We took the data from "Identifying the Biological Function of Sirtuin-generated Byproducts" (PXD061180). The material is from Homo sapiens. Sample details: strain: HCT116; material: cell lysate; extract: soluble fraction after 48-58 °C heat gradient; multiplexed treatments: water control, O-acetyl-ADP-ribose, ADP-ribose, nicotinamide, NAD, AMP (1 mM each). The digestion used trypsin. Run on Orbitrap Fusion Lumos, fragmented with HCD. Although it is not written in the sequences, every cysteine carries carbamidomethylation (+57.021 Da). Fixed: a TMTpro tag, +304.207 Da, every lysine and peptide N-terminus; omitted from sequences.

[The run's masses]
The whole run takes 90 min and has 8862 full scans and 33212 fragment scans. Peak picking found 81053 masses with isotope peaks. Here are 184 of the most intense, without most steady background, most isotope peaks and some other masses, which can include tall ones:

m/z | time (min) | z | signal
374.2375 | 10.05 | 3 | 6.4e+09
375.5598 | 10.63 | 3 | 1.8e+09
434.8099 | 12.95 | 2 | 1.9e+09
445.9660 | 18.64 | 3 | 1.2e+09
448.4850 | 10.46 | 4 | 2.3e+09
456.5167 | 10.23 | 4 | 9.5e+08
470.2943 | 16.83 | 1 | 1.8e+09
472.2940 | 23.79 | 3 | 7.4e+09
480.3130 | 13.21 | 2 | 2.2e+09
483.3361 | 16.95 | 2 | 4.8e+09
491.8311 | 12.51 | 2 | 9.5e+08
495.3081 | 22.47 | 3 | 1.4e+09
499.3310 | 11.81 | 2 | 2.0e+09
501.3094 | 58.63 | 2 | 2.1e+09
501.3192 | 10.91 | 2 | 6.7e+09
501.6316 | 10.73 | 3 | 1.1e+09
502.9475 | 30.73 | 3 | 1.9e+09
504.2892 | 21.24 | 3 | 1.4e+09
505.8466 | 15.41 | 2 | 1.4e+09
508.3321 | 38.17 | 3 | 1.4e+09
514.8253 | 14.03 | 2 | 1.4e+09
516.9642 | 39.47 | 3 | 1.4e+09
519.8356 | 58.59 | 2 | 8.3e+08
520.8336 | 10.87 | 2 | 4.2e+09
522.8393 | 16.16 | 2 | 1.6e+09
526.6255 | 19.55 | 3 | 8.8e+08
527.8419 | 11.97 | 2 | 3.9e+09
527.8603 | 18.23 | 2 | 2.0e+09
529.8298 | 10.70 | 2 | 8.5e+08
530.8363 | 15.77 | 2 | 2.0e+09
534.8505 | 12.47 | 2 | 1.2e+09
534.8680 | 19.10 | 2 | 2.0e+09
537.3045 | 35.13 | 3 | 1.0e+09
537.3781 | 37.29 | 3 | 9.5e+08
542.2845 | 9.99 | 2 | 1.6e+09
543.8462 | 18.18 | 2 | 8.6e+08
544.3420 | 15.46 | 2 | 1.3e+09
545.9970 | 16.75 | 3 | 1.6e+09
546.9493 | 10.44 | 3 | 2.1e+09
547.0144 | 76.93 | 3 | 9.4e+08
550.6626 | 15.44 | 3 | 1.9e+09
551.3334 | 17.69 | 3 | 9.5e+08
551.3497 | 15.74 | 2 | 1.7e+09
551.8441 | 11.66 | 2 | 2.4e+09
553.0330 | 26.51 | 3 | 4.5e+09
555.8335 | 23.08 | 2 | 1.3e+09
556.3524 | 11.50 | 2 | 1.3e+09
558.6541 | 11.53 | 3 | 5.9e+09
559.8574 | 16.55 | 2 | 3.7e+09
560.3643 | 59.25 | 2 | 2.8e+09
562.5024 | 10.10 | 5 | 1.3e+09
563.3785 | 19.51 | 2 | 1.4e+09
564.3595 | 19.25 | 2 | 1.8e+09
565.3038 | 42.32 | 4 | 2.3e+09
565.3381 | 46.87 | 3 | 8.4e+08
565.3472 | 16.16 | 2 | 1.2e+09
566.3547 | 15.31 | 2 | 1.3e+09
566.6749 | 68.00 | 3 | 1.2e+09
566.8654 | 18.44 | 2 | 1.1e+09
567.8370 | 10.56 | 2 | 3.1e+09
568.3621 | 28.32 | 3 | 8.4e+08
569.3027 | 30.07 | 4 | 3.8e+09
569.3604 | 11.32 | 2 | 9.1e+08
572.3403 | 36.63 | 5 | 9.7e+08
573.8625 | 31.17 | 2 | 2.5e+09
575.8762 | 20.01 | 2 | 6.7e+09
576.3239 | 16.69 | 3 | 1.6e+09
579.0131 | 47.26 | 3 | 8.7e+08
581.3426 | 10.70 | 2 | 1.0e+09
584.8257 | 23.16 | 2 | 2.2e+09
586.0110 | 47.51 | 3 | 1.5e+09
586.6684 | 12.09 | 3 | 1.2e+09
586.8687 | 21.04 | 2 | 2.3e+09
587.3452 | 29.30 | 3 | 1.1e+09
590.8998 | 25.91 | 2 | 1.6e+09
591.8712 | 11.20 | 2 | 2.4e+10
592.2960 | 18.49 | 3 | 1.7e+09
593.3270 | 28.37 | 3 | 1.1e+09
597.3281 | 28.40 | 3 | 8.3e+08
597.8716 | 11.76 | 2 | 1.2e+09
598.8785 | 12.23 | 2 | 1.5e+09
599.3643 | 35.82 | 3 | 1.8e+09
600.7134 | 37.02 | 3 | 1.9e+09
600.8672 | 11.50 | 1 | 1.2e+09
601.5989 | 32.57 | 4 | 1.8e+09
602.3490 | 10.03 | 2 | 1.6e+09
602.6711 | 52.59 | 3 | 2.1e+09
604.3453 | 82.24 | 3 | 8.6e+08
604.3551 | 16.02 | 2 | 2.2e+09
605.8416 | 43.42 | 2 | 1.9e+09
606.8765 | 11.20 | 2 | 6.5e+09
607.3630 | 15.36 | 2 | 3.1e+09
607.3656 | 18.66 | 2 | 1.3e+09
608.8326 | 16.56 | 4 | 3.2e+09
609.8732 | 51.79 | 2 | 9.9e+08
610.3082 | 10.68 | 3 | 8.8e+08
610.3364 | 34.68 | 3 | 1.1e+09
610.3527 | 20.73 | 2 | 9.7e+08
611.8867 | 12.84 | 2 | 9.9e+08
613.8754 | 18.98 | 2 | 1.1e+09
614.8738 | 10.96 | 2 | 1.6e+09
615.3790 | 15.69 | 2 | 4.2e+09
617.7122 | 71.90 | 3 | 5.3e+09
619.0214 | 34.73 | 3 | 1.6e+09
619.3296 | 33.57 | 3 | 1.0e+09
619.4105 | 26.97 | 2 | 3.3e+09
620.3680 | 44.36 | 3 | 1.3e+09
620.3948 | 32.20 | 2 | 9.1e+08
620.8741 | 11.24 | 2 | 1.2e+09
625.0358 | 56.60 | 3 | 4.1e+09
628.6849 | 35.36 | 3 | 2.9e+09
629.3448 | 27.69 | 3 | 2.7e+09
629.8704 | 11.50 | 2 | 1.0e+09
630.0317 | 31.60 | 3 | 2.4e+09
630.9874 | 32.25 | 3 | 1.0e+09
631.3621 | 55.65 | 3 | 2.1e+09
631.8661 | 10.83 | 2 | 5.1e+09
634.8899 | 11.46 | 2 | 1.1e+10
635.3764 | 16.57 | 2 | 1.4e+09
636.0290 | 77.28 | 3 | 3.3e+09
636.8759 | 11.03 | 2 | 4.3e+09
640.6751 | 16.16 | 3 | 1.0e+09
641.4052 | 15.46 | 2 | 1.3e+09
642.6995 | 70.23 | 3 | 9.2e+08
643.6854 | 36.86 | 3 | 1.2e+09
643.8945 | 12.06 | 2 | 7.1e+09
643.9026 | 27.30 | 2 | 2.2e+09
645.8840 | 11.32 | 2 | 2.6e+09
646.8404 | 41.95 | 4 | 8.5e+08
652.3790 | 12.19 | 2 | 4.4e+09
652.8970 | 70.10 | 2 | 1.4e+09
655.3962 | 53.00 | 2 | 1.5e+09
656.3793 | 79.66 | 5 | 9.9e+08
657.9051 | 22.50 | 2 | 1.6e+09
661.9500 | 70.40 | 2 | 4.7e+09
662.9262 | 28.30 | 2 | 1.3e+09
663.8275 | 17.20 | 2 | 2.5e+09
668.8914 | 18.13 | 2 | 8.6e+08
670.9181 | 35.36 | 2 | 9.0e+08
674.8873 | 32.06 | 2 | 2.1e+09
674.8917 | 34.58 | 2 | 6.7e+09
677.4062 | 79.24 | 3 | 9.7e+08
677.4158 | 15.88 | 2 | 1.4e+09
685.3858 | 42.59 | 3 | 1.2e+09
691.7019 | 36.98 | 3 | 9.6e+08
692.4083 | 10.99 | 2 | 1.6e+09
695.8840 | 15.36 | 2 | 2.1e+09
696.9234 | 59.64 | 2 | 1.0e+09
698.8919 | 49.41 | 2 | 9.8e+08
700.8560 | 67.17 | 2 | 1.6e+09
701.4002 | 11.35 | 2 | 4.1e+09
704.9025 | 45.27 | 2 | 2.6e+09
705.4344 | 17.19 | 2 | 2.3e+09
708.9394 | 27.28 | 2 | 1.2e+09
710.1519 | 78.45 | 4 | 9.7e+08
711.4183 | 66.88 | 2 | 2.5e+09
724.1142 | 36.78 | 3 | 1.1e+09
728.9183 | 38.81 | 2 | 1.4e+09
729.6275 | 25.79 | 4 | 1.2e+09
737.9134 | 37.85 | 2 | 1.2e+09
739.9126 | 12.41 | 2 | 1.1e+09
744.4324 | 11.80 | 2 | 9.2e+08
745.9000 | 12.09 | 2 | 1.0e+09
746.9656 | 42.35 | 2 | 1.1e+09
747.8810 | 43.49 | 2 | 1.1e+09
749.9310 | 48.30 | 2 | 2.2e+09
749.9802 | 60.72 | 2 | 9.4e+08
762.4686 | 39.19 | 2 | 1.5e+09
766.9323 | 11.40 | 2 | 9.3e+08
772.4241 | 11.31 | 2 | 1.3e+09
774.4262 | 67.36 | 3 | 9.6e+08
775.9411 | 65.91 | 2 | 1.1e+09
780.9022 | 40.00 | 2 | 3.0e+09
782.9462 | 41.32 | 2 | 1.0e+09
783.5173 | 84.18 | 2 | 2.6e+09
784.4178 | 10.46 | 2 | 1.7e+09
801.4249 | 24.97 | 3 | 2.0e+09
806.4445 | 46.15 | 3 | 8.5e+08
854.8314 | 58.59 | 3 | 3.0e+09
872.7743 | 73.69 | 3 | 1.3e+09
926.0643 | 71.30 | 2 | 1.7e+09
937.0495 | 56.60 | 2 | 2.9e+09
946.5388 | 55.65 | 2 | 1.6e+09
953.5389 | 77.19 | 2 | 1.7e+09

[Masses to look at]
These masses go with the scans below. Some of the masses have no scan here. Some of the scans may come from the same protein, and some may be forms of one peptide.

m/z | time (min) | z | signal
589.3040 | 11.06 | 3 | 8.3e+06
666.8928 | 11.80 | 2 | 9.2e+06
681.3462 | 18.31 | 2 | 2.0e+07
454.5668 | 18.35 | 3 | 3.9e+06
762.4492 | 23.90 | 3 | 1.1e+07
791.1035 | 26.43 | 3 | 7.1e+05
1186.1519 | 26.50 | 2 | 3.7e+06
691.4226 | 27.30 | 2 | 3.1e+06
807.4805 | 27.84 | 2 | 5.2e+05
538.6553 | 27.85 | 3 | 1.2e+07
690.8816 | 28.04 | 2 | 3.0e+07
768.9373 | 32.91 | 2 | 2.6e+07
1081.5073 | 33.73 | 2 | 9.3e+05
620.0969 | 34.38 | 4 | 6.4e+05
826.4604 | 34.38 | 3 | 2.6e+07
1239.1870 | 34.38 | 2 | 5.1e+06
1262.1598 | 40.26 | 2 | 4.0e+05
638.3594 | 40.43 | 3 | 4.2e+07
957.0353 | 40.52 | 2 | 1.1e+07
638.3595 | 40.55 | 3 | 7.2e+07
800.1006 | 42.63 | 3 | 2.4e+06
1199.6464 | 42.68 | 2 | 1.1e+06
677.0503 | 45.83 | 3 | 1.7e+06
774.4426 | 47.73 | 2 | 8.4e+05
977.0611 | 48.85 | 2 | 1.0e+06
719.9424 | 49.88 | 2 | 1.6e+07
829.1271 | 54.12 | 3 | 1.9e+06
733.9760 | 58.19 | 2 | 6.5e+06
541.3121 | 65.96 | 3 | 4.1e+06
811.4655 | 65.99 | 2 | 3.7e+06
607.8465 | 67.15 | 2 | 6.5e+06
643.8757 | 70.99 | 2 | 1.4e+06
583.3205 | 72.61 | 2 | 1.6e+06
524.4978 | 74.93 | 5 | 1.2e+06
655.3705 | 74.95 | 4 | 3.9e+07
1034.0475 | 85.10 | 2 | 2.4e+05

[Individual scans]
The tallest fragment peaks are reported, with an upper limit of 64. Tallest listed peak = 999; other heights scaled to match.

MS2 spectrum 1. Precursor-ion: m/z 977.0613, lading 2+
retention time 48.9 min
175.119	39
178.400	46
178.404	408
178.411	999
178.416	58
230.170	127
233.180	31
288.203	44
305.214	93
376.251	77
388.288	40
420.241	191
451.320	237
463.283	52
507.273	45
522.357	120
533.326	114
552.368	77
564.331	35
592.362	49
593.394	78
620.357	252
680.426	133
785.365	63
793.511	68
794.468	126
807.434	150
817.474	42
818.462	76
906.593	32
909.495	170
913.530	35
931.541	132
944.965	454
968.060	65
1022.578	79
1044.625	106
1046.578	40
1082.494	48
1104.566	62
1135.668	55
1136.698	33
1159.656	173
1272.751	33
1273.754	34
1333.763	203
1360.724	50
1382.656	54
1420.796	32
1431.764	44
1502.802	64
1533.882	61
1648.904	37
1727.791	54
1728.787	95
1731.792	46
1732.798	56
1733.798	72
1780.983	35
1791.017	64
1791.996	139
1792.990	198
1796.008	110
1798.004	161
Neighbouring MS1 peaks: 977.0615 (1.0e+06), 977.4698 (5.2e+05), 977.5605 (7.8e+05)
Assignment: DLSPTLIDNSAAK, probability 99%
Source protein: CTTNBP2 N-terminal-like protein (CTTNBP2NL, Q9P2B4)
Fragment matches:
620.36  b3
451.32  y1
1333.76  y10
420.24  b1
1159.66  b8
909.50  y6
680.43  y4
931.54  b6
794.47  y5
522.36  y2
533.33  b2
1044.63  b7
305.21  intact tag
1022.58  y7
593.39  y3
818.46  b5
968.06  precursor-H2O++
1502.80  b12
1533.88  y12
1135.67  y8
1360.72  b10
592.36  a3
1431.76  b11
913.53  b6-H2O
1420.80  y11

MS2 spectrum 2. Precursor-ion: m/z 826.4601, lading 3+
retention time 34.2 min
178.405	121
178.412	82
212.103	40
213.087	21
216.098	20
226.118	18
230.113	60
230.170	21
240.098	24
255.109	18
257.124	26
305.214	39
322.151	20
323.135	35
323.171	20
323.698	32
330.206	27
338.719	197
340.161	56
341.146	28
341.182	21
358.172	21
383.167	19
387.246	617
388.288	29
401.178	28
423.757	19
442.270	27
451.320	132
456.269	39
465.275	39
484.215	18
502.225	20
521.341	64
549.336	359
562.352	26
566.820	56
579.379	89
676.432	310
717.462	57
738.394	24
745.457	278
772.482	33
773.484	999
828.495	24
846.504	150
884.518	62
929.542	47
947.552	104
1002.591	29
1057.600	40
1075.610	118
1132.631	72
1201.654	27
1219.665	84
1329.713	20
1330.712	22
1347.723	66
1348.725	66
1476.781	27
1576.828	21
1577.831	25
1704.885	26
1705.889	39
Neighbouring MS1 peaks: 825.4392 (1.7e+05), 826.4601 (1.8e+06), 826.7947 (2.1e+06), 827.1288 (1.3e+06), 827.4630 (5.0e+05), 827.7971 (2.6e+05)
Assignment: PFPVTTQGSQQTQPPQK, probability 99%
Source protein: Poly(A) polymerase alpha (PAPOLA, P51003)
Fragment matches:
773.48  y4
387.25  y4++
549.34  b2
676.43  y3
745.46  b4
338.72  y3++
846.50  b5
451.32  y1
1075.61  b7
947.55  b6
579.38  y2
1219.67  b9
1132.63  b8
1348.73  b10 13C
1347.72  b10
521.34  a2
884.52  y5-NH3
230.11  int TQ
717.46  a4
340.16  int QQT-H2O
929.54  b6-H2O
1057.60  b7-H2O
212.10  int TQ-H2O
1705.89  b13 13C
305.21  intact tag
1002.59  y6
401.18  int QGSQ
330.21  y3-NH3++
1201.65  b9-H2O
562.35  y2-NH3
1704.89  b13
257.12  int QQ
1577.83  b12 13C
828.50  b5-H2O
1330.71  b10-H2O 13C
358.17  int QQT
1576.83  b12
323.17  int QPP
1329.71  b10-H2O
216.10  int SQ
226.12  int QP

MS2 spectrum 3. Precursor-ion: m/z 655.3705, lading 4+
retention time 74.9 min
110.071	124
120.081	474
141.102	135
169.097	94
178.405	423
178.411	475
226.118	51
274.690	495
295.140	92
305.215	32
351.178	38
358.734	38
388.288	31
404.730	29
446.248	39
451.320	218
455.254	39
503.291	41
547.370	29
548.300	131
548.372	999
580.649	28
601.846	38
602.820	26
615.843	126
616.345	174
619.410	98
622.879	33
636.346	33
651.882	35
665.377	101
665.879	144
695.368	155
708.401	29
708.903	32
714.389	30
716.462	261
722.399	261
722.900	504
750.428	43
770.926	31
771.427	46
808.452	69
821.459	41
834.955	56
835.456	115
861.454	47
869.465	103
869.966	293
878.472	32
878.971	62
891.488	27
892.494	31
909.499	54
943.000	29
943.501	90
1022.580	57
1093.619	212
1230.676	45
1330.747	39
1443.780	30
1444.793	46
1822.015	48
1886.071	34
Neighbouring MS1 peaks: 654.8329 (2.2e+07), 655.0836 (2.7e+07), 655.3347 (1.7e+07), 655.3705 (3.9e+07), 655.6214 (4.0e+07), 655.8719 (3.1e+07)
Assignment: NEFITLAHVNPQSFPAPK, probability 99%
Source protein: Poly(A) polymerase alpha (PAPOLA, P51003) (or a close relative)
Fragment matches:
548.37  y2
274.69  y2++
120.08  immonium F
716.46  y4
722.40  b10++
451.32  y1
1093.62  b7
616.35  b8++ 13C
695.37  b3
665.88  b9++ 13C
141.10  int PA-CO
548.30  b2
615.84  b8++
110.07  immonium H
869.47  b13-H2O++
665.38  b9++
619.41  y3
169.10  int PA
808.45  b4
878.97  b13++ 13C
1022.58  b6
834.96  b12++
909.50  b5
226.12  int PQ
771.43  b11++ 13C
1444.79  b10 13C
1230.68  b8
351.18  int HVN
358.73  y4++
878.47  b13++
305.22  intact tag
770.93  b11++
892.49  b5-H2O 13C
1443.78  b10
943.00  b14-H2O++
891.49  b5-H2O

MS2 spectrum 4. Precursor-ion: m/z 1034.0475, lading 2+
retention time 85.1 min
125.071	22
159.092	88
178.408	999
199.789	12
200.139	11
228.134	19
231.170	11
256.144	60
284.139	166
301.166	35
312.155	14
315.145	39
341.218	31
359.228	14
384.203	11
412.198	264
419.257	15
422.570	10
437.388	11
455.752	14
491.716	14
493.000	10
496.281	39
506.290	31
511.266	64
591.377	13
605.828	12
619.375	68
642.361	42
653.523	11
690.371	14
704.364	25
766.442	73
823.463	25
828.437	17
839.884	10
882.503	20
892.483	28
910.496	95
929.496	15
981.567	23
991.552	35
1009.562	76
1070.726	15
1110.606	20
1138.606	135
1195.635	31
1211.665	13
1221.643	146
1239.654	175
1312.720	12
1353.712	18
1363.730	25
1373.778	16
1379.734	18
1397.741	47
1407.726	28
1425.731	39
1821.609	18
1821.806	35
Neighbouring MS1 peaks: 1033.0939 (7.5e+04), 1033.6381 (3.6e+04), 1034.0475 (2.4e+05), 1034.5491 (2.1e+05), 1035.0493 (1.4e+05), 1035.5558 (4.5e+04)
Assignment: NSLFGSVETWPWQVL, probability 99%
Source protein: Heme-binding protein 1 (HEBP1, Q9NRV9)
Fragment matches:
412.20  int PWQ
1239.65  b9
1221.64  b9-H2O
1138.61  b8
910.50  b6
159.09  immonium W
1009.56  b7
766.44  b4
619.38  b3
511.27  int PWQV
1397.74  a10
642.36  y5
1425.73  b10
991.55  b7-H2O
341.22  y3-H2O
506.29  b2
892.48  b6-H2O
1407.73  b10-H2O
823.46  b5
981.57  a7
1110.61  a8
882.50  a6
828.44  y6
419.26  b1
929.50  y7
359.23  y3
591.38  a3
1211.67  a9
231.17  y2

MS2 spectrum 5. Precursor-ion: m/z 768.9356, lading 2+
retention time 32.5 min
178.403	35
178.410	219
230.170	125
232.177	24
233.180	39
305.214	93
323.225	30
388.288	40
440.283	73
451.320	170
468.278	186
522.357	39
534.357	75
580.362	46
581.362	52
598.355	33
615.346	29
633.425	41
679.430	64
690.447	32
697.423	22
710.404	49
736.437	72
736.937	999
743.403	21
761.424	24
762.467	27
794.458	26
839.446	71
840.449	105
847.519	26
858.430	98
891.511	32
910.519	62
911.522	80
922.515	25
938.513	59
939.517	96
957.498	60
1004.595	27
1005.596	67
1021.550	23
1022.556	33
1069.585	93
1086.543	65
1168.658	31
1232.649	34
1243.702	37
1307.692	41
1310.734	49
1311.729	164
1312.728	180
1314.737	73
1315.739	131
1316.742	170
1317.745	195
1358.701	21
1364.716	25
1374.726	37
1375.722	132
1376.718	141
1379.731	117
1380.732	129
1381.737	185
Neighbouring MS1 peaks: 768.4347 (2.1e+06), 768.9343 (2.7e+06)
Assignment: YFQDVEK, probability 90%
Source protein: Trafficking protein particle complex subunit 12 (TRAPPC12, Q8WVT3)
Fragment matches:
468.28  b1
451.32  y1
858.43  b4
305.21  intact tag
1069.59  y6
440.28  a1
1086.54  b6
679.43  y3
957.50  b5
580.36  y2
615.35  b2
794.46  y4
922.52  y5
743.40  b3
Further peaks fit a co-eluting peptide: YLEEVM[Oxidation]K (2+, m/z 768.44): b2 581.36, y2 598.36, y3 697.42, b3 710.40, b4 839.45, b5 938.51

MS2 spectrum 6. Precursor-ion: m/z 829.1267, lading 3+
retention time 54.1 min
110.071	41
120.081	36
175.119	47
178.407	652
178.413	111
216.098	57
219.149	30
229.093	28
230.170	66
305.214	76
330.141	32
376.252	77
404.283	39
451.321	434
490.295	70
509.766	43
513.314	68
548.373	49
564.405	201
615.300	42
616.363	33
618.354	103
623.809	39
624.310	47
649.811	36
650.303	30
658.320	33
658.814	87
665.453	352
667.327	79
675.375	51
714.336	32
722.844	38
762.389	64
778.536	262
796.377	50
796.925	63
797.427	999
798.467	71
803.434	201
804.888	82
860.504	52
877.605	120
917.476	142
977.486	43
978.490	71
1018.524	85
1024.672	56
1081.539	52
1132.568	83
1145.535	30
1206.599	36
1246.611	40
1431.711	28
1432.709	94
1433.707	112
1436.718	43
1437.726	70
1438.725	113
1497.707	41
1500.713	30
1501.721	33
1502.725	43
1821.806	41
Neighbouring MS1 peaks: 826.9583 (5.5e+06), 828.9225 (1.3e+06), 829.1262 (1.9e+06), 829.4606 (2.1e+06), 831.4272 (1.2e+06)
Assignment: ANQGQNTNNSQFVITLK, probability 99%
Source protein: E3 SUMO-protein ligase RanBP2 (RANBP2, P49792)
Fragment matches:
451.32  y1
665.45  y3
778.54  y4
564.41  y2
803.43  b5
917.48  b6
877.61  y5
618.35  b3
1018.52  b7
1132.57  b8
376.25  b1
305.21  intact tag
490.30  b2
1024.67  y6
675.38  b4
1246.61  b9
120.08  immonium F
330.14  int NTN

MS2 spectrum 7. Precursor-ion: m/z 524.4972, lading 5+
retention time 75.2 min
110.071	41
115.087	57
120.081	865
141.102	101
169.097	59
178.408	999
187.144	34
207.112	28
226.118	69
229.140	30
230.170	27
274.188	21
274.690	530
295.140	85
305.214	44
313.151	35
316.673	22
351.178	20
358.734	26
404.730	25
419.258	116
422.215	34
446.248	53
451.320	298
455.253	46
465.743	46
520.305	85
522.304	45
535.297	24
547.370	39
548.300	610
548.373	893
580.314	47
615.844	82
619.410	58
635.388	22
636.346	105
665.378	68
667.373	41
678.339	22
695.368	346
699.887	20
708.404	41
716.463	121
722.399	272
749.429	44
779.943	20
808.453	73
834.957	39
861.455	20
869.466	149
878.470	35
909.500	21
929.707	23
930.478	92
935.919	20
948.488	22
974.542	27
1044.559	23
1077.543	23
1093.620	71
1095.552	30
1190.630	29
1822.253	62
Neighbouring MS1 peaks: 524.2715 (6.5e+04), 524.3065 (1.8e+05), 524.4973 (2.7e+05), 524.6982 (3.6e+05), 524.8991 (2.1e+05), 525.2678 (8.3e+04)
The same neutral mass as scan 3, in a different charge state and at about the same time. Recurring here: scan 3's b12++, b13++, y1, y2, y2++, y3, y4 and y4++.
Assignment: NEFITLAHVNPQSFPAPK, probability 99%
Source protein: Poly(A) polymerase alpha (PAPOLA, P51003) (or a close relative)
Fragment matches:
548.37  y2
120.08  immonium F
548.30  b2
274.69  y2++
695.37  b3
451.32  y1
722.40  b10++
869.47  b13-H2O++
716.46  y4
419.26  b1
141.10  int PA-CO
520.31  a2
295.14  int PQS-H2O
615.84  b8++
808.45  b4
1093.62  b7
226.12  int PQ
665.38  b9++
169.10  int PA
619.41  y3
305.21  intact tag
110.07  immonium H
667.37  a3
834.96  b12++
878.47  b13++
313.15  int PQS
422.22  int AHVN
358.73  y4++
678.34  b3-NH3
909.50  b5
351.18  int HVN

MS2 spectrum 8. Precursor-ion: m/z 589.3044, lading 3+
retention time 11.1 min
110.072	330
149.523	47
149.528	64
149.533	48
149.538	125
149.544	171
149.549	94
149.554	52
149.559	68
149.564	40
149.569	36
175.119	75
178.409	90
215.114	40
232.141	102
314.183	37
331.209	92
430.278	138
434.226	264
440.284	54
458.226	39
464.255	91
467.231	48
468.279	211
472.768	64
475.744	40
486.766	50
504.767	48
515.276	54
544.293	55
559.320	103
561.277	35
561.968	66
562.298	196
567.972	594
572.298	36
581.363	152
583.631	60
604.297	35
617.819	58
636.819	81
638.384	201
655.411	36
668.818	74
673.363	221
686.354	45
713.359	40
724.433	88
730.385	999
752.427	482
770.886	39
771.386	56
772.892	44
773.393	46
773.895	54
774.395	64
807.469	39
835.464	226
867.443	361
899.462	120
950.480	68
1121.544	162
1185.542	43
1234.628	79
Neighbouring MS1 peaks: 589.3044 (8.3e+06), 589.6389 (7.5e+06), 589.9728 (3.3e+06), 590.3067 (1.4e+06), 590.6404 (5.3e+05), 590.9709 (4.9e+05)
Assignment: YIGNM[Oxidation]HGNEVVGR, probability 99%
Source protein: Carboxypeptidase D (CPD, O75976)
Fragment matches:
730.39  y7
567.97  precursor-CH4SO+++
752.43  b4
867.44  y8
110.07  immonium H
434.23  y8++
835.46  b5-CH4SO
673.36  y6
468.28  b1
638.38  b3
1121.54  y11-CH4SO
581.36  b2
430.28  y4
899.46  b5
559.32  y5
232.14  y2
331.21  y3
724.43  a4
1234.63  y12-CH4SO
175.12  y1
668.82  b9++
950.48  y9-CH4SO
583.63  precursor-NH3+++
440.28  a1
1185.54  y11
713.36  y7-NH3
215.11  y2-NH3
314.18  y3-NH3
604.30  b8++

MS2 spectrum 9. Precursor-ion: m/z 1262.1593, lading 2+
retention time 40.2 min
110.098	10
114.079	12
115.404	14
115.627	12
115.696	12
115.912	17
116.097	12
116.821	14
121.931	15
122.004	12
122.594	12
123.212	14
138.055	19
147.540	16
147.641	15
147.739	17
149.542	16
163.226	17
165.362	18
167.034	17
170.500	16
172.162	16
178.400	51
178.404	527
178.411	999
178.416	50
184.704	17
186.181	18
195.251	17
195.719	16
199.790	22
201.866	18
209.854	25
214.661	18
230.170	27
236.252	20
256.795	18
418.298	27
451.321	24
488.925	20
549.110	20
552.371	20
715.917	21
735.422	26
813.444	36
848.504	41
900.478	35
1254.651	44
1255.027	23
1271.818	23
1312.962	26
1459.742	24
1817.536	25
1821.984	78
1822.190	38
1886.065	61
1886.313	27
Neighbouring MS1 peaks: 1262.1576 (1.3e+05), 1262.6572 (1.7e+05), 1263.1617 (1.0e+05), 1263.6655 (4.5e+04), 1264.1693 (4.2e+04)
Assignment: LSETISEGTSNSLSTCTK, probability 90%
Source protein: Ankyrin repeat domain-containing protein 17 (ANKRD17, O75179)
Fragment matches:
848.50  b5
813.44  y4
900.48  y5
418.30  b1
735.42  b4
1459.74  y11
451.32  y1
552.37  y2

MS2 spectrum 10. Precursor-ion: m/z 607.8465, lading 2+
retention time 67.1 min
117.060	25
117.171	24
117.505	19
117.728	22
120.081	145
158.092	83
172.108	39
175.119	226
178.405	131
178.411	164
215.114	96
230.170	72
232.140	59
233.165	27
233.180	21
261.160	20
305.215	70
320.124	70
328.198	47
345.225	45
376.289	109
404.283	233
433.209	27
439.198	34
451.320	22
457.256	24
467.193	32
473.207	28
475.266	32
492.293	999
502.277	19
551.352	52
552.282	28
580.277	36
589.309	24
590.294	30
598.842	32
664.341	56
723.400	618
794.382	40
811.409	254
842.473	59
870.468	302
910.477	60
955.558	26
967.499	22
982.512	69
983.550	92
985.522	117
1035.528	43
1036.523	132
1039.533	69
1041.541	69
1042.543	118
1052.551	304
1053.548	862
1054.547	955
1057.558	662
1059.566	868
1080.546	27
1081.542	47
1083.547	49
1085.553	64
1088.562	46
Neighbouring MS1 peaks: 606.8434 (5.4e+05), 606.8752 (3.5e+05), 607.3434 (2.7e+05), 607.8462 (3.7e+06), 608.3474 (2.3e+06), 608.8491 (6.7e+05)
Assignment: VFGDFLGR, probability 99%
Source protein: Filamin-C (FLNC, Q14315)
Fragment matches:
492.29  y4
723.40  b4
870.47  b5
811.41  y7
404.28  b1
175.12  y1
120.08  immonium F
376.29  a1
215.11  y2-NH3
983.55  b6
158.09  y1-NH3
320.12  int FGD
305.22  intact tag
232.14  y2
842.47  a5
664.34  y6
551.35  b2
328.20  y3-NH3
345.23  y3
794.38  y7-NH3
598.84  precursor-H2O++
467.19  int FGDF
475.27  y4-NH3
590.29  y5-NH3
433.21  int GDFL
955.56  a6
589.31  y5-H2O

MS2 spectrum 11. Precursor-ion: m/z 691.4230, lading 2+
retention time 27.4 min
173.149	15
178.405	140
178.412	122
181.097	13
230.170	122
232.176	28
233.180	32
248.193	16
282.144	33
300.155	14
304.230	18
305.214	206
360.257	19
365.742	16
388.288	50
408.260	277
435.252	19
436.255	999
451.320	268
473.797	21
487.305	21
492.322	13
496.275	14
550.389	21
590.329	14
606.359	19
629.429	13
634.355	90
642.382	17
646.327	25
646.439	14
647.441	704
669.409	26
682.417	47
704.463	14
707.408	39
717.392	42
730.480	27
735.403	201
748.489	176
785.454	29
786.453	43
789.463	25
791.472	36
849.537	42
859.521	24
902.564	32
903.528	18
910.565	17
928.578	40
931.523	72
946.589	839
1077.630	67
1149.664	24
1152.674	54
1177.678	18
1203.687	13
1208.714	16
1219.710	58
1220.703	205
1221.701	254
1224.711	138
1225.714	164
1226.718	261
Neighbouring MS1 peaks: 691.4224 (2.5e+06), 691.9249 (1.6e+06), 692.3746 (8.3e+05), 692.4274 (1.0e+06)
Assignment: MPTTPVK, probability 99%
Source protein: TBC1 domain family member 22A (TBC1D22A, Q8WUA7)
Fragment matches:
436.26  b1
946.59  y6
647.44  y3
408.26  a1
451.32  y1
305.21  intact tag
735.40  b4
748.49  y4
634.36  b3
931.52  b6
682.42  precursor-H2O++
717.39  b4-H2O
849.54  y5
928.58  y6-H2O
707.41  a4
282.14  int PTT-H2O
730.48  y4-H2O
550.39  y2
473.80  y6++
606.36  a3
903.53  a6
365.74  y4-H2O++
300.16  int PTT
496.28  int PTTPV
629.43  y3-H2O

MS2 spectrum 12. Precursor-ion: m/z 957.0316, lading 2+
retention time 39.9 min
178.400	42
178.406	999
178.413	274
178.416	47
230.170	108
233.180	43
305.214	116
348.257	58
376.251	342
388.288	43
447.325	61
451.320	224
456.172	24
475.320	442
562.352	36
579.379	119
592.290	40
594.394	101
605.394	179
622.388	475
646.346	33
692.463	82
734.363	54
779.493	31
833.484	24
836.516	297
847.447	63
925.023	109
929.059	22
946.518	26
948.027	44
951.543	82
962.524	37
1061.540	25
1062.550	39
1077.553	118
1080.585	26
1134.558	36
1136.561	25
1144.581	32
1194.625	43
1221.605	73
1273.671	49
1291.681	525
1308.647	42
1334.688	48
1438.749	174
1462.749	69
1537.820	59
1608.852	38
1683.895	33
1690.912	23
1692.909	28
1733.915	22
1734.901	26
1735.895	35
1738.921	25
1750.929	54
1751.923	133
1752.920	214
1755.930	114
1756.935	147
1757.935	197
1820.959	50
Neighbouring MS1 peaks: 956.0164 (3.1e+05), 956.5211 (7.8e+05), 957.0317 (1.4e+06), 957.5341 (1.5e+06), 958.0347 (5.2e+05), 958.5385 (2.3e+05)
Assignment: AVFPNEDGSLQK, probability 99%
Source protein: Heme-binding protein 1 (HEBP1, Q9NRV9)
Fragment matches:
1291.68  y9
622.39  b3
475.32  b2
376.25  b1
836.52  y5
451.32  y1
1438.75  y10
579.38  y2
1077.55  b7
305.21  intact tag
594.39  a3
692.46  y3
951.54  y6
1221.61  b9
1462.75  b11
447.33  a2
1537.82  y11
348.26  a1
1273.67  y9-H2O
1334.69  b10
948.03  precursor-H2O++
1194.63  y8
962.52  b6
562.35  y2-NH3
646.35  y9++
779.49  y4
1080.59  y7
456.17  int PNED
833.48  b5

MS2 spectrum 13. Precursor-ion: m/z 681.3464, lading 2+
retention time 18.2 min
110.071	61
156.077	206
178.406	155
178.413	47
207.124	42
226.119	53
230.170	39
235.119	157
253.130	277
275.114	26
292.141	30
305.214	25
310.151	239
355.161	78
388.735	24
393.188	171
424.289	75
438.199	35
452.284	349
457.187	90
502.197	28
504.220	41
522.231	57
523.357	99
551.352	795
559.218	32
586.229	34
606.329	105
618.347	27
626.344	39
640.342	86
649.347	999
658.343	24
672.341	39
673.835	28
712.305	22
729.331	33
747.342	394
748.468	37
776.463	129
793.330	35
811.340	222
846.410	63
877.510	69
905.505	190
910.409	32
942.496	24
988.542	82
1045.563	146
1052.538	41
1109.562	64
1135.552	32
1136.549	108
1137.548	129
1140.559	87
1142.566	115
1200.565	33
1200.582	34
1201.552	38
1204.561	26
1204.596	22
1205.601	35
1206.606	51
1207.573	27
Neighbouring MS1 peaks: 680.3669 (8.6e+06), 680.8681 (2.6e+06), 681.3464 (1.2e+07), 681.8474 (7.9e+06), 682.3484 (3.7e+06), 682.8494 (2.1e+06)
Assignment: FVPQEM[Oxidation]GPH, probability 99%
Source protein: Filamin-C (FLNC, Q14315)
Fragment matches:
649.35  precursor-CH4SO++
551.35  b2
747.34  y7-CH4SO
452.28  b1
253.13  y2
310.15  y3
811.34  y7
156.08  y1
905.51  b5
393.19  y4-CH4SO
235.12  y2-H2O
1045.56  b7-CH4SO
776.46  b4
523.36  a2
457.19  y4
988.54  b6-CH4SO
355.16  int PQE
424.29  a1
877.51  a5
1109.56  b7
846.41  y8-CH4SO
110.07  immonium H
522.23  y5-CH4SO
226.12  int PQ
1206.61  b8
1052.54  b6
672.34  precursor-H2O++
748.47  a4
793.33  y7-H2O
586.23  y5
559.22  int PQEM[Oxidation]G
910.41  y8
292.14  y3-H2O
502.20  int PQEM[Oxidation]
305.21  intact tag

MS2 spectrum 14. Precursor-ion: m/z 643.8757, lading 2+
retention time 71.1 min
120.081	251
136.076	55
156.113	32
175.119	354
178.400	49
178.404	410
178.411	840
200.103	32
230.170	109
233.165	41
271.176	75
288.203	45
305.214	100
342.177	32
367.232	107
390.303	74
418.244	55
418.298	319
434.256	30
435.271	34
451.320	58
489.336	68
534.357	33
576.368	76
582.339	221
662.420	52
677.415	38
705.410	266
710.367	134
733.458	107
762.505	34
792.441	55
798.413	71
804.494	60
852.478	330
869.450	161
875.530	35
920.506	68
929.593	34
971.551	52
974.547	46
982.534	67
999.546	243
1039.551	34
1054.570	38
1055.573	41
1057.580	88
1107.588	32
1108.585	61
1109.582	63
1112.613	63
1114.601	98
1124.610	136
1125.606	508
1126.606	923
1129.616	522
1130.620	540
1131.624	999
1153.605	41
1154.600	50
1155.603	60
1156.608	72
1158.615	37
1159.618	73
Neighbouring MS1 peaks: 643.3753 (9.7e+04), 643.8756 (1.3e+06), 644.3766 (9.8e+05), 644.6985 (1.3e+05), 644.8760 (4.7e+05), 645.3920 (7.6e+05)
Assignment: LASEFFLR, probability 99%
Source protein: Sister chromatid cohesion protein PDS5 homolog A (PDS5A, Q29RF7)
Fragment matches:
175.12  y1
852.48  b5
418.30  b1
705.41  b4
120.08  immonium F
999.55  b6
582.34  y4
869.45  y7
305.21  intact tag
576.37  b3
271.18  y2-NH3
390.30  a1
798.41  y6
489.34  b2
418.24  y3-NH3
971.55  a6
288.20  y2
677.42  a4
435.27  y3

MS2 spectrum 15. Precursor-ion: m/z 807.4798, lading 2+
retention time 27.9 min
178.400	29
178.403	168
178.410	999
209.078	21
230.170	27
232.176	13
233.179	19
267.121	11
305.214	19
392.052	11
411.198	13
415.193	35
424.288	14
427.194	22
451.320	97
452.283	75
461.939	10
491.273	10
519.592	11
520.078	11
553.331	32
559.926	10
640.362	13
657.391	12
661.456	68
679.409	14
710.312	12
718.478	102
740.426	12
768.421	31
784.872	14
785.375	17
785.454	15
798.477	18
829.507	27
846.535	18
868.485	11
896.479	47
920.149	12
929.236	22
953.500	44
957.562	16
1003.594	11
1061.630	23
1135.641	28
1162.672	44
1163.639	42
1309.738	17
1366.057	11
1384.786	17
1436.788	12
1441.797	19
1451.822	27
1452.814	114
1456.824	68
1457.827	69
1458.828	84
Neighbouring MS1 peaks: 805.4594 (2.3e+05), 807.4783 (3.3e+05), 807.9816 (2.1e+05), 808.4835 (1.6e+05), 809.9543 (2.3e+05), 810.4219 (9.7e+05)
Assignment: FTSQQGPIK, probability 99%
Source protein: CTTNBP2 N-terminal-like protein (CTTNBP2NL, Q9P2B4)
Fragment matches:
718.48  y4
451.32  y1
452.28  b1
661.46  y3
896.48  b5
953.50  b6
1162.67  y8
1163.64  b8
553.33  b2
768.42  b4
1135.64  a8
829.51  y5-NH3
1061.63  y7
305.21  intact tag
846.54  y5
798.48  precursor-H2O++
957.56  y6-NH3
424.29  a1
411.20  int QQGP
640.36  b3
740.43  a4
868.49  a5

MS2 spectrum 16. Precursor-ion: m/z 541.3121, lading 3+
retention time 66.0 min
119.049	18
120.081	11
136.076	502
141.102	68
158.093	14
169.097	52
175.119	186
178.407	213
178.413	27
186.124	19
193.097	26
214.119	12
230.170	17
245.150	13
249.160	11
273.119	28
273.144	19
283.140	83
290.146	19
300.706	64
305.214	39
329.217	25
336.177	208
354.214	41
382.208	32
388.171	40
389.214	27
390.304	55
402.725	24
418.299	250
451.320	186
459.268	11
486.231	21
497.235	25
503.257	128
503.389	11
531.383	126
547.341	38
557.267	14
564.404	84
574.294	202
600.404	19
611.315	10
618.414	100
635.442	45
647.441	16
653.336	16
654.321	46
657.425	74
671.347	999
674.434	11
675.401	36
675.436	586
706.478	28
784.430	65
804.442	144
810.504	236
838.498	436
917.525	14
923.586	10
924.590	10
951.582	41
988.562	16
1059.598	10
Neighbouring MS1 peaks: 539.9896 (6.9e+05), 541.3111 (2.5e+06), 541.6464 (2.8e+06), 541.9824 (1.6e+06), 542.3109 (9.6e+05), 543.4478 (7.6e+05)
Assignment: LLSGYLPANVDR, probability 99%
Source protein: TBC1 domain family member 22A (TBC1D22A, Q8WUA7)
Fragment matches:
671.35  y6
675.44  b4
136.08  immonium Y
838.50  b5
418.30  b1
810.50  a5
336.18  y6++
574.29  y5
175.12  y1
503.26  y4
531.38  b2
618.41  b3
283.14  int PAN
657.43  b4-H2O
141.10  int PA-CO
784.43  y7
390.30  a1
169.10  int PA
654.32  y6-NH3
951.58  b6
305.21  intact tag
382.21  int PANV
273.12  y2-NH3
389.21  y3
497.24  int PANVD
486.23  y4-NH3
186.12  int NV-CO
290.15  y2
600.40  b3-H2O
647.44  a4
653.34  y6-H2O
158.09  y1-NH3
557.27  y5-NH3
214.12  int NV
503.39  a2
923.59  a6
924.59  a6 13C

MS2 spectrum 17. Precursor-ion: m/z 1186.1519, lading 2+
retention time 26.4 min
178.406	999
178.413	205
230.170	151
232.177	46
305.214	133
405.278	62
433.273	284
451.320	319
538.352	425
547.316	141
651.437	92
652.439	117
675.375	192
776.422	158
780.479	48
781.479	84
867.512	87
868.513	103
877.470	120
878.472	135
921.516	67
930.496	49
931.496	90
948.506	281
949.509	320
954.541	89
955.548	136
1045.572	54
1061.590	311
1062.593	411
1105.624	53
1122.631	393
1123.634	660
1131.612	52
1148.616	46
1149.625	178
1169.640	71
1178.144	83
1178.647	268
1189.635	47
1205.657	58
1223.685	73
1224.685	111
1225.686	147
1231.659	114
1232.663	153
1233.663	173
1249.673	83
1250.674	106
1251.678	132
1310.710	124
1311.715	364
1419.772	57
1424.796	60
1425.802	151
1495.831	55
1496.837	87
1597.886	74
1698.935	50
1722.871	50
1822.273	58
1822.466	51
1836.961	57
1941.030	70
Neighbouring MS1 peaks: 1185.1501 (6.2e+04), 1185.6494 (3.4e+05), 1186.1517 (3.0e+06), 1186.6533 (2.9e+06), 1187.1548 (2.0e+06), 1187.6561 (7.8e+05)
Assignment: QNQTTAISTPASSEISK, probability 99%
Source protein: E3 SUMO-protein ligase RanBP2 (RANBP2, P49792)
Fragment matches:
538.35  y2
1062.59  b7 13C
1122.63  y8
949.51  b6 13C
451.32  y1
1061.59  b7
433.27  b1
948.51  b6
675.38  b3
1233.66  b9-H2O 13C2
776.42  b4
1232.66  b9-H2O 13C
547.32  b2
305.21  intact tag
1251.68  b9 13C2
1310.71  y10
877.47  b5
1231.66  b9-H2O
1250.67  b9 13C
651.44  y3
954.54  y6
867.51  y5
1249.67  b9
1223.69  y9
405.28  a1
930.50  b6-H2O
780.48  y4
1148.62  b8

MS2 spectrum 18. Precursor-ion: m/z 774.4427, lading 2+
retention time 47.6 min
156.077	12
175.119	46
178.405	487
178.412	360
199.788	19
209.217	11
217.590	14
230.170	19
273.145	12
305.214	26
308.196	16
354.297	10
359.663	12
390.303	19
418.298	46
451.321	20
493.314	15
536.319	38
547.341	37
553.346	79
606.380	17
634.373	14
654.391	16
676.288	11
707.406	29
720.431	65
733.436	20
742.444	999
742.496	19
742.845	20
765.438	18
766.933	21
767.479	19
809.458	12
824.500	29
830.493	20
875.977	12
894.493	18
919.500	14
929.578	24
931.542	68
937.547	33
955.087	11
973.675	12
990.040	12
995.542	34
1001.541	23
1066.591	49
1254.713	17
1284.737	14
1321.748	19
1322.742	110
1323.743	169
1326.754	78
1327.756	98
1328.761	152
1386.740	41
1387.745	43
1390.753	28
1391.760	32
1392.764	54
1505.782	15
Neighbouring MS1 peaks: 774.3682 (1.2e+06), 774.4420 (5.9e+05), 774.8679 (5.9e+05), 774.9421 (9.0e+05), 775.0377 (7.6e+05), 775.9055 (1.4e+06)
Assignment: LESM[Oxidation]LTPPIAR, probability 90%
Source protein: Fanconi anemia group D2 protein (FANCD2, Q9BXW9)
Fragment matches:
742.44  precursor-CH4SO++
553.35  y5
931.54  b6-CH4SO
1066.59  y10-CH4SO
175.12  y1
418.30  b1
536.32  y5-NH3
547.34  b2
995.54  b6
937.55  y9-CH4SO
305.21  intact tag
1001.54  y9
830.49  b5-CH4SO
767.48  y7
390.30  a1
765.44  precursor-H2O++
894.49  b5
606.38  a3
654.39  y6
634.37  b3

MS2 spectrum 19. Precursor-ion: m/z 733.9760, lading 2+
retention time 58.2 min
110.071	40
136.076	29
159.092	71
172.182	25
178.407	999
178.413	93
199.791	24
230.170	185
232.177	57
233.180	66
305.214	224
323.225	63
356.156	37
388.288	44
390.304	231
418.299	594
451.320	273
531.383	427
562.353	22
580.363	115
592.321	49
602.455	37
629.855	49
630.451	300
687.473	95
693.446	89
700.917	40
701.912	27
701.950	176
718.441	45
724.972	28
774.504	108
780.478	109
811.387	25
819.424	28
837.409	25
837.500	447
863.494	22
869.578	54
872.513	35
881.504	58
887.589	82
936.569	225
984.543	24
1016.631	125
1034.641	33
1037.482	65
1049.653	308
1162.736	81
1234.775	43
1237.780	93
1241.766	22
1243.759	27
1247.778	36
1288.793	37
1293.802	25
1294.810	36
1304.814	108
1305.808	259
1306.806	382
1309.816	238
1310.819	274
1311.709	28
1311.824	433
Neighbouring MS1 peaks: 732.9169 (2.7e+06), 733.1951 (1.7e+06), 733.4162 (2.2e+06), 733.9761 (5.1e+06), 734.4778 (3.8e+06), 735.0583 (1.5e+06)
Assignment: ILVGSLEK, probability 99%
Source protein: Poly(A) polymerase alpha (PAPOLA, P51003) (or a close relative)
Fragment matches:
418.30  b1
837.50  y5
531.38  b2
1049.65  y7
630.45  b3
451.32  y1
390.30  a1
936.57  y6
305.21  intact tag
1016.63  b7
580.36  y2
780.48  y4
774.50  b5
687.47  b4
693.45  y3
887.59  b6
869.58  b6-H2O
602.46  a3
724.97  precursor-H2O++
562.35  y2-H2O

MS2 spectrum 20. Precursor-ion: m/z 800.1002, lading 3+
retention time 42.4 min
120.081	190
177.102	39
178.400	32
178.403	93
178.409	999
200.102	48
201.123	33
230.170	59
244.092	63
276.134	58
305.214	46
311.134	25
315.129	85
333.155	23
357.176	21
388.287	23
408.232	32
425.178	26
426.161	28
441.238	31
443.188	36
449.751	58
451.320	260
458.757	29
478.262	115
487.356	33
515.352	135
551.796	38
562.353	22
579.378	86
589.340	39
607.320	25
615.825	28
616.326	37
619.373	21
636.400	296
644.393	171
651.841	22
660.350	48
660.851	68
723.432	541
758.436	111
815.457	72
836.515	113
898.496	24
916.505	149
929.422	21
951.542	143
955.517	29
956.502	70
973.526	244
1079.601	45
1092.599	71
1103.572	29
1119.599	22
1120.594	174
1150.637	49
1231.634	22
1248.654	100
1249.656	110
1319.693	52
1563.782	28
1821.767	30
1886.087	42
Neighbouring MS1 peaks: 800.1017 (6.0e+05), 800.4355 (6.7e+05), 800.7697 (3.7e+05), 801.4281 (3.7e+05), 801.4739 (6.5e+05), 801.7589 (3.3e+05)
Assignment: PLENGTGFQAQDISGQK, probability 99%
Source protein: E3 SUMO-protein ligase RanBP2 (RANBP2, P49792)
Fragment matches:
723.43  y4
636.40  y3
451.32  y1
973.53  b7
120.08  immonium F
1120.59  b8
644.39  b3
916.51  b6
951.54  y6
515.35  b2
836.52  y5
758.44  b4
1249.66  b9 13C
1248.65  b9
579.38  y2
315.13  int AQD
815.46  b5
1092.60  a8
956.50  b7-NH3
244.09  int EN
276.13  int FQ
1319.69  b10
1150.64  y8
200.10  int QA
305.21  intact tag
1079.60  y7
443.19  int QAQD
487.36  a2
201.12  int IS
1103.57  b8-NH3
955.52  b7-H2O
898.50  b6-H2O
333.16  int GFQ
562.35  y2-NH3
1231.63  b9-NH3
357.18  int LEN
619.37  y3-NH3

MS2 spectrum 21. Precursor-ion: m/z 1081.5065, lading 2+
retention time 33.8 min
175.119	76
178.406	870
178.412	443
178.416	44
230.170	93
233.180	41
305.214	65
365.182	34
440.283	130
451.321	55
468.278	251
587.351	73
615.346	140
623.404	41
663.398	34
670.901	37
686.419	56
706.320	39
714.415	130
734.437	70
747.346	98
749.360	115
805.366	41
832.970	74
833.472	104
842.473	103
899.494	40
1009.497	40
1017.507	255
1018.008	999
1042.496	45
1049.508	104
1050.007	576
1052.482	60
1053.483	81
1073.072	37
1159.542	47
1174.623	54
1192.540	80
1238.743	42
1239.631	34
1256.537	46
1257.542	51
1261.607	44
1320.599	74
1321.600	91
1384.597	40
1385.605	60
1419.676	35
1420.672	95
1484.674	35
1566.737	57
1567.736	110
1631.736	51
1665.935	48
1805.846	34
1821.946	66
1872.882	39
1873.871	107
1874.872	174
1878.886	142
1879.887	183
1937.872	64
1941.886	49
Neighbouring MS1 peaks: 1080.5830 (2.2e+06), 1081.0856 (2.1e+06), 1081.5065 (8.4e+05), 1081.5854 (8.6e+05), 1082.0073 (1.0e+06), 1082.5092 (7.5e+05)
Assignment: YFVQGM[Oxidation]GYM[Oxidation]PSASMTR, probability 80%; or YFVQGM[Oxidation]GYMPSASM[Oxidation]TR, probability 10%; or anything else, probability 10%
Source protein: Protein NDRG1 (NDRG1, Q92597)
Fragment matches, taking the likeliest candidate:
468.28  b1
615.35  b2
714.42  b3
440.28  a1
749.36  y7
1049.51  precursor-CH4SO++
842.47  b4
175.12  y1
587.35  a2
305.21  intact tag
1385.61  y13-CH4SO 13C
1052.48  y10-CH4SO
686.42  a3
1257.54  y12-CH4SO 13C
1256.54  y12-CH4SO
1384.60  y13-CH4SO
899.49  b5

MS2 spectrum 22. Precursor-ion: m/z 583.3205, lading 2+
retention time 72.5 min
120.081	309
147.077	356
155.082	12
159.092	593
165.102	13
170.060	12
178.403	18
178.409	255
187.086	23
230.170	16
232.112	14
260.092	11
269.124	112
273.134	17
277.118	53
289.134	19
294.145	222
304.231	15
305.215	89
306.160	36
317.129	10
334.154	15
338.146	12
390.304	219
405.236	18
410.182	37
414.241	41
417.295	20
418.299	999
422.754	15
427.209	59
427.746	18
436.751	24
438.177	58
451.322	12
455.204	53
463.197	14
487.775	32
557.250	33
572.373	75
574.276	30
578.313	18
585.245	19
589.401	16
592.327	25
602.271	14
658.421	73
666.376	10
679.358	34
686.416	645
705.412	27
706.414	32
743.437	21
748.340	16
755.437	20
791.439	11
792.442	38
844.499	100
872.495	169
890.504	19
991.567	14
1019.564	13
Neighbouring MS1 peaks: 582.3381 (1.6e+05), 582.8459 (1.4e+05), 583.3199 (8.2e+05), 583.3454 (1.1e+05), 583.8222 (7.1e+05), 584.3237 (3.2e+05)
Assignment: IPGNWFQ, probability 90%
Source protein: Filamin-C (FLNC, Q14315)
Fragment matches:
418.30  b1
686.42  b4
159.09  immonium W
147.08  y1
120.08  immonium F
294.15  y2
390.30  a1
872.50  b5
269.12  int PGN
844.50  a5
305.22  intact tag
572.37  b3
658.42  a4
455.20  int PGNW
277.12  y2-NH3
306.16  int WF-CO
748.34  y6
334.15  int WF
463.20  y3-NH3
991.57  a6
602.27  int PGNWF
1019.56  b6
155.08  int PG

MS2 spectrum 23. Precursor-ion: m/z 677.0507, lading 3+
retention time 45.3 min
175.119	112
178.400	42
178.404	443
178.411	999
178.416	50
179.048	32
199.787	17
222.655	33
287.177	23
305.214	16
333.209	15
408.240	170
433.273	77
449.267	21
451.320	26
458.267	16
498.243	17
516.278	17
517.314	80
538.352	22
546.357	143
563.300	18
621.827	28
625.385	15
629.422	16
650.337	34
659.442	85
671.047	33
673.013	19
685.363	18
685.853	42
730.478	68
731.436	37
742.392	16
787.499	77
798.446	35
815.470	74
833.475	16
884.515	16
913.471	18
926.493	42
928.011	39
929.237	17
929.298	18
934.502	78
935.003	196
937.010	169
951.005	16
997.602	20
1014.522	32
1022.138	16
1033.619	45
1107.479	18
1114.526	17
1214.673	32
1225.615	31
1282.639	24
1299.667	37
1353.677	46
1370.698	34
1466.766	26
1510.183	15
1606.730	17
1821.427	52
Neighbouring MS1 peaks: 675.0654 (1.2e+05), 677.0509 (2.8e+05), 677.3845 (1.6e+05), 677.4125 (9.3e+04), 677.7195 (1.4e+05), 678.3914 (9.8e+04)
Assignment: QLLAGPNTDLEELRR, probability 99%
Source protein: TBC1 domain family member 22A (TBC1D22A, Q8WUA7)
Fragment matches:
408.24  y6++
546.36  b2
175.12  y1
659.44  b3
787.50  b5
433.27  b1
815.47  y6
730.48  b4
1353.68  y12-NH3
685.85  y12++
928.01  b14++
1299.67  y11
798.45  y6-NH3
650.34  y11++
1370.70  y12
671.05  precursor-H2O+++
222.66  y3++
1214.67  b9
1014.52  y8-NH3
1225.62  y10-NH3
621.83  y10++
1466.77  y13-NH3
1282.64  y11-NH3
287.18  y4++
913.47  y7-NH3
685.36  y5-NH3
516.28  y8++
305.21  intact tag
742.39  y13++

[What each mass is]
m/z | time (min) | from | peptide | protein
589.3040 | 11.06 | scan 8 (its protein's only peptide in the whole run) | YIGNM[Oxidation]HGNEVVGR | CPD (rests on one peptide)
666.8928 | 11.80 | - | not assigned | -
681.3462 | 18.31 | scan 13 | FVPQEM[Oxidation]GPH | FLNC
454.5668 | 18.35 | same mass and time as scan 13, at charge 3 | FVPQEM[Oxidation]GPH | FLNC
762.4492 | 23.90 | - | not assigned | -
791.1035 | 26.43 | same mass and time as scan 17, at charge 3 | QNQTTAISTPASSEISK | RANBP2
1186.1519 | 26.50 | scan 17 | QNQTTAISTPASSEISK | RANBP2
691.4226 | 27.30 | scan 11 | MPTTPVK | TBC1D22A
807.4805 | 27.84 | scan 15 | FTSQQGPIK | CTTNBP2NL
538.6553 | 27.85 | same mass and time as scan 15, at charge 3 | FTSQQGPIK | CTTNBP2NL
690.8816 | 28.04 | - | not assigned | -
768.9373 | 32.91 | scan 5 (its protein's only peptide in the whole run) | YFQDVEK | TRAPPC12 (rests on one peptide)
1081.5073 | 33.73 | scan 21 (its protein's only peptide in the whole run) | YFVQGM[Oxidation]GYM[Oxidation]PSASMTR (site uncertain) | NDRG1 (rests on one peptide)
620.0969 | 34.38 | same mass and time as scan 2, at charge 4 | PFPVTTQGSQQTQPPQK | PAPOLA
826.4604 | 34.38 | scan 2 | PFPVTTQGSQQTQPPQK | PAPOLA
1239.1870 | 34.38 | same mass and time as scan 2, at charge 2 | PFPVTTQGSQQTQPPQK | PAPOLA
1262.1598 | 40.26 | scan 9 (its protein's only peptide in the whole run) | LSETISEGTSNSLSTCTK | ANKRD17 (rests on one peptide)
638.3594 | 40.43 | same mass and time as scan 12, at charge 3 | AVFPNEDGSLQK | HEBP1
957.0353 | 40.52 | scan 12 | AVFPNEDGSLQK | HEBP1
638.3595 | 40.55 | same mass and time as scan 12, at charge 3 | AVFPNEDGSLQK | HEBP1
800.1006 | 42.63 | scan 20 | PLENGTGFQAQDISGQK | RANBP2
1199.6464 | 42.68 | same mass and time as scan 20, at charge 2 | PLENGTGFQAQDISGQK | RANBP2
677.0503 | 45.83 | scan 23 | QLLAGPNTDLEELRR | TBC1D22A
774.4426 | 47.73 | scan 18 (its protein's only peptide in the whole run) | LESM[Oxidation]LTPPIAR | FANCD2 (rests on one peptide)
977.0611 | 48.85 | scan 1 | DLSPTLIDNSAAK | CTTNBP2NL
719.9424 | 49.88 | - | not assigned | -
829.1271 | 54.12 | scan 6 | ANQGQNTNNSQFVITLK | RANBP2
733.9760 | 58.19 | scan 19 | ILVGSLEK | PAPOLA (or a close relative)
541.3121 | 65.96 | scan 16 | LLSGYLPANVDR | TBC1D22A
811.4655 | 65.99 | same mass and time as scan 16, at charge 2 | LLSGYLPANVDR | TBC1D22A
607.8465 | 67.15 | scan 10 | VFGDFLGR | FLNC
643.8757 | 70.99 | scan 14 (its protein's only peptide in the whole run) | LASEFFLR | PDS5A (rests on one peptide)
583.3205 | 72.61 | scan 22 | IPGNWFQ | FLNC
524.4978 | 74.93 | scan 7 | NEFITLAHVNPQSFPAPK | PAPOLA (or a close relative)
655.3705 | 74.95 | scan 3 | NEFITLAHVNPQSFPAPK | PAPOLA (or a close relative)
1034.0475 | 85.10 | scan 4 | NSLFGSVETWPWQVL | HEBP1

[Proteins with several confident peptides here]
- Scans 1 and 15: 2 peptides of CTTNBP2 N-terminal-like protein (CTTNBP2NL, Q9P2B4). These scans cover residues 486-498 and 512-520 of its 639 residues.
- Scans 2, 3, 7 and 19: 3 peptides of Poly(A) polymerase alpha (PAPOLA, P51003). These scans cover residues 2-18 and 400-425 of its 745 residues. 2 of the peptides could also come from a close relative.
- Scans 4 and 12: 2 peptides of Heme-binding protein 1 (HEBP1, Q9NRV9). These scans cover residues 7-21 and 85-96 of its 189 residues.
- Scans 6, 17 and 20: 3 peptides of E3 SUMO-protein ligase RanBP2 (RANBP2, P49792). These scans cover residues 1753-1769, 1915-1931 and 3161-3177 of its 3224 residues.
- Scans 10, 13 and 22: 3 peptides of Filamin-C (FLNC, Q14315). These scans cover residues 2160-2166, 2221-2228 and 2278-2286 of its 2725 residues.
- Scans 11, 16 and 23: 3 peptides of TBC1 domain family member 22A (TBC1D22A, Q8WUA7). These scans cover residues 48-54, 203-217 and 234-245 of its 517 residues.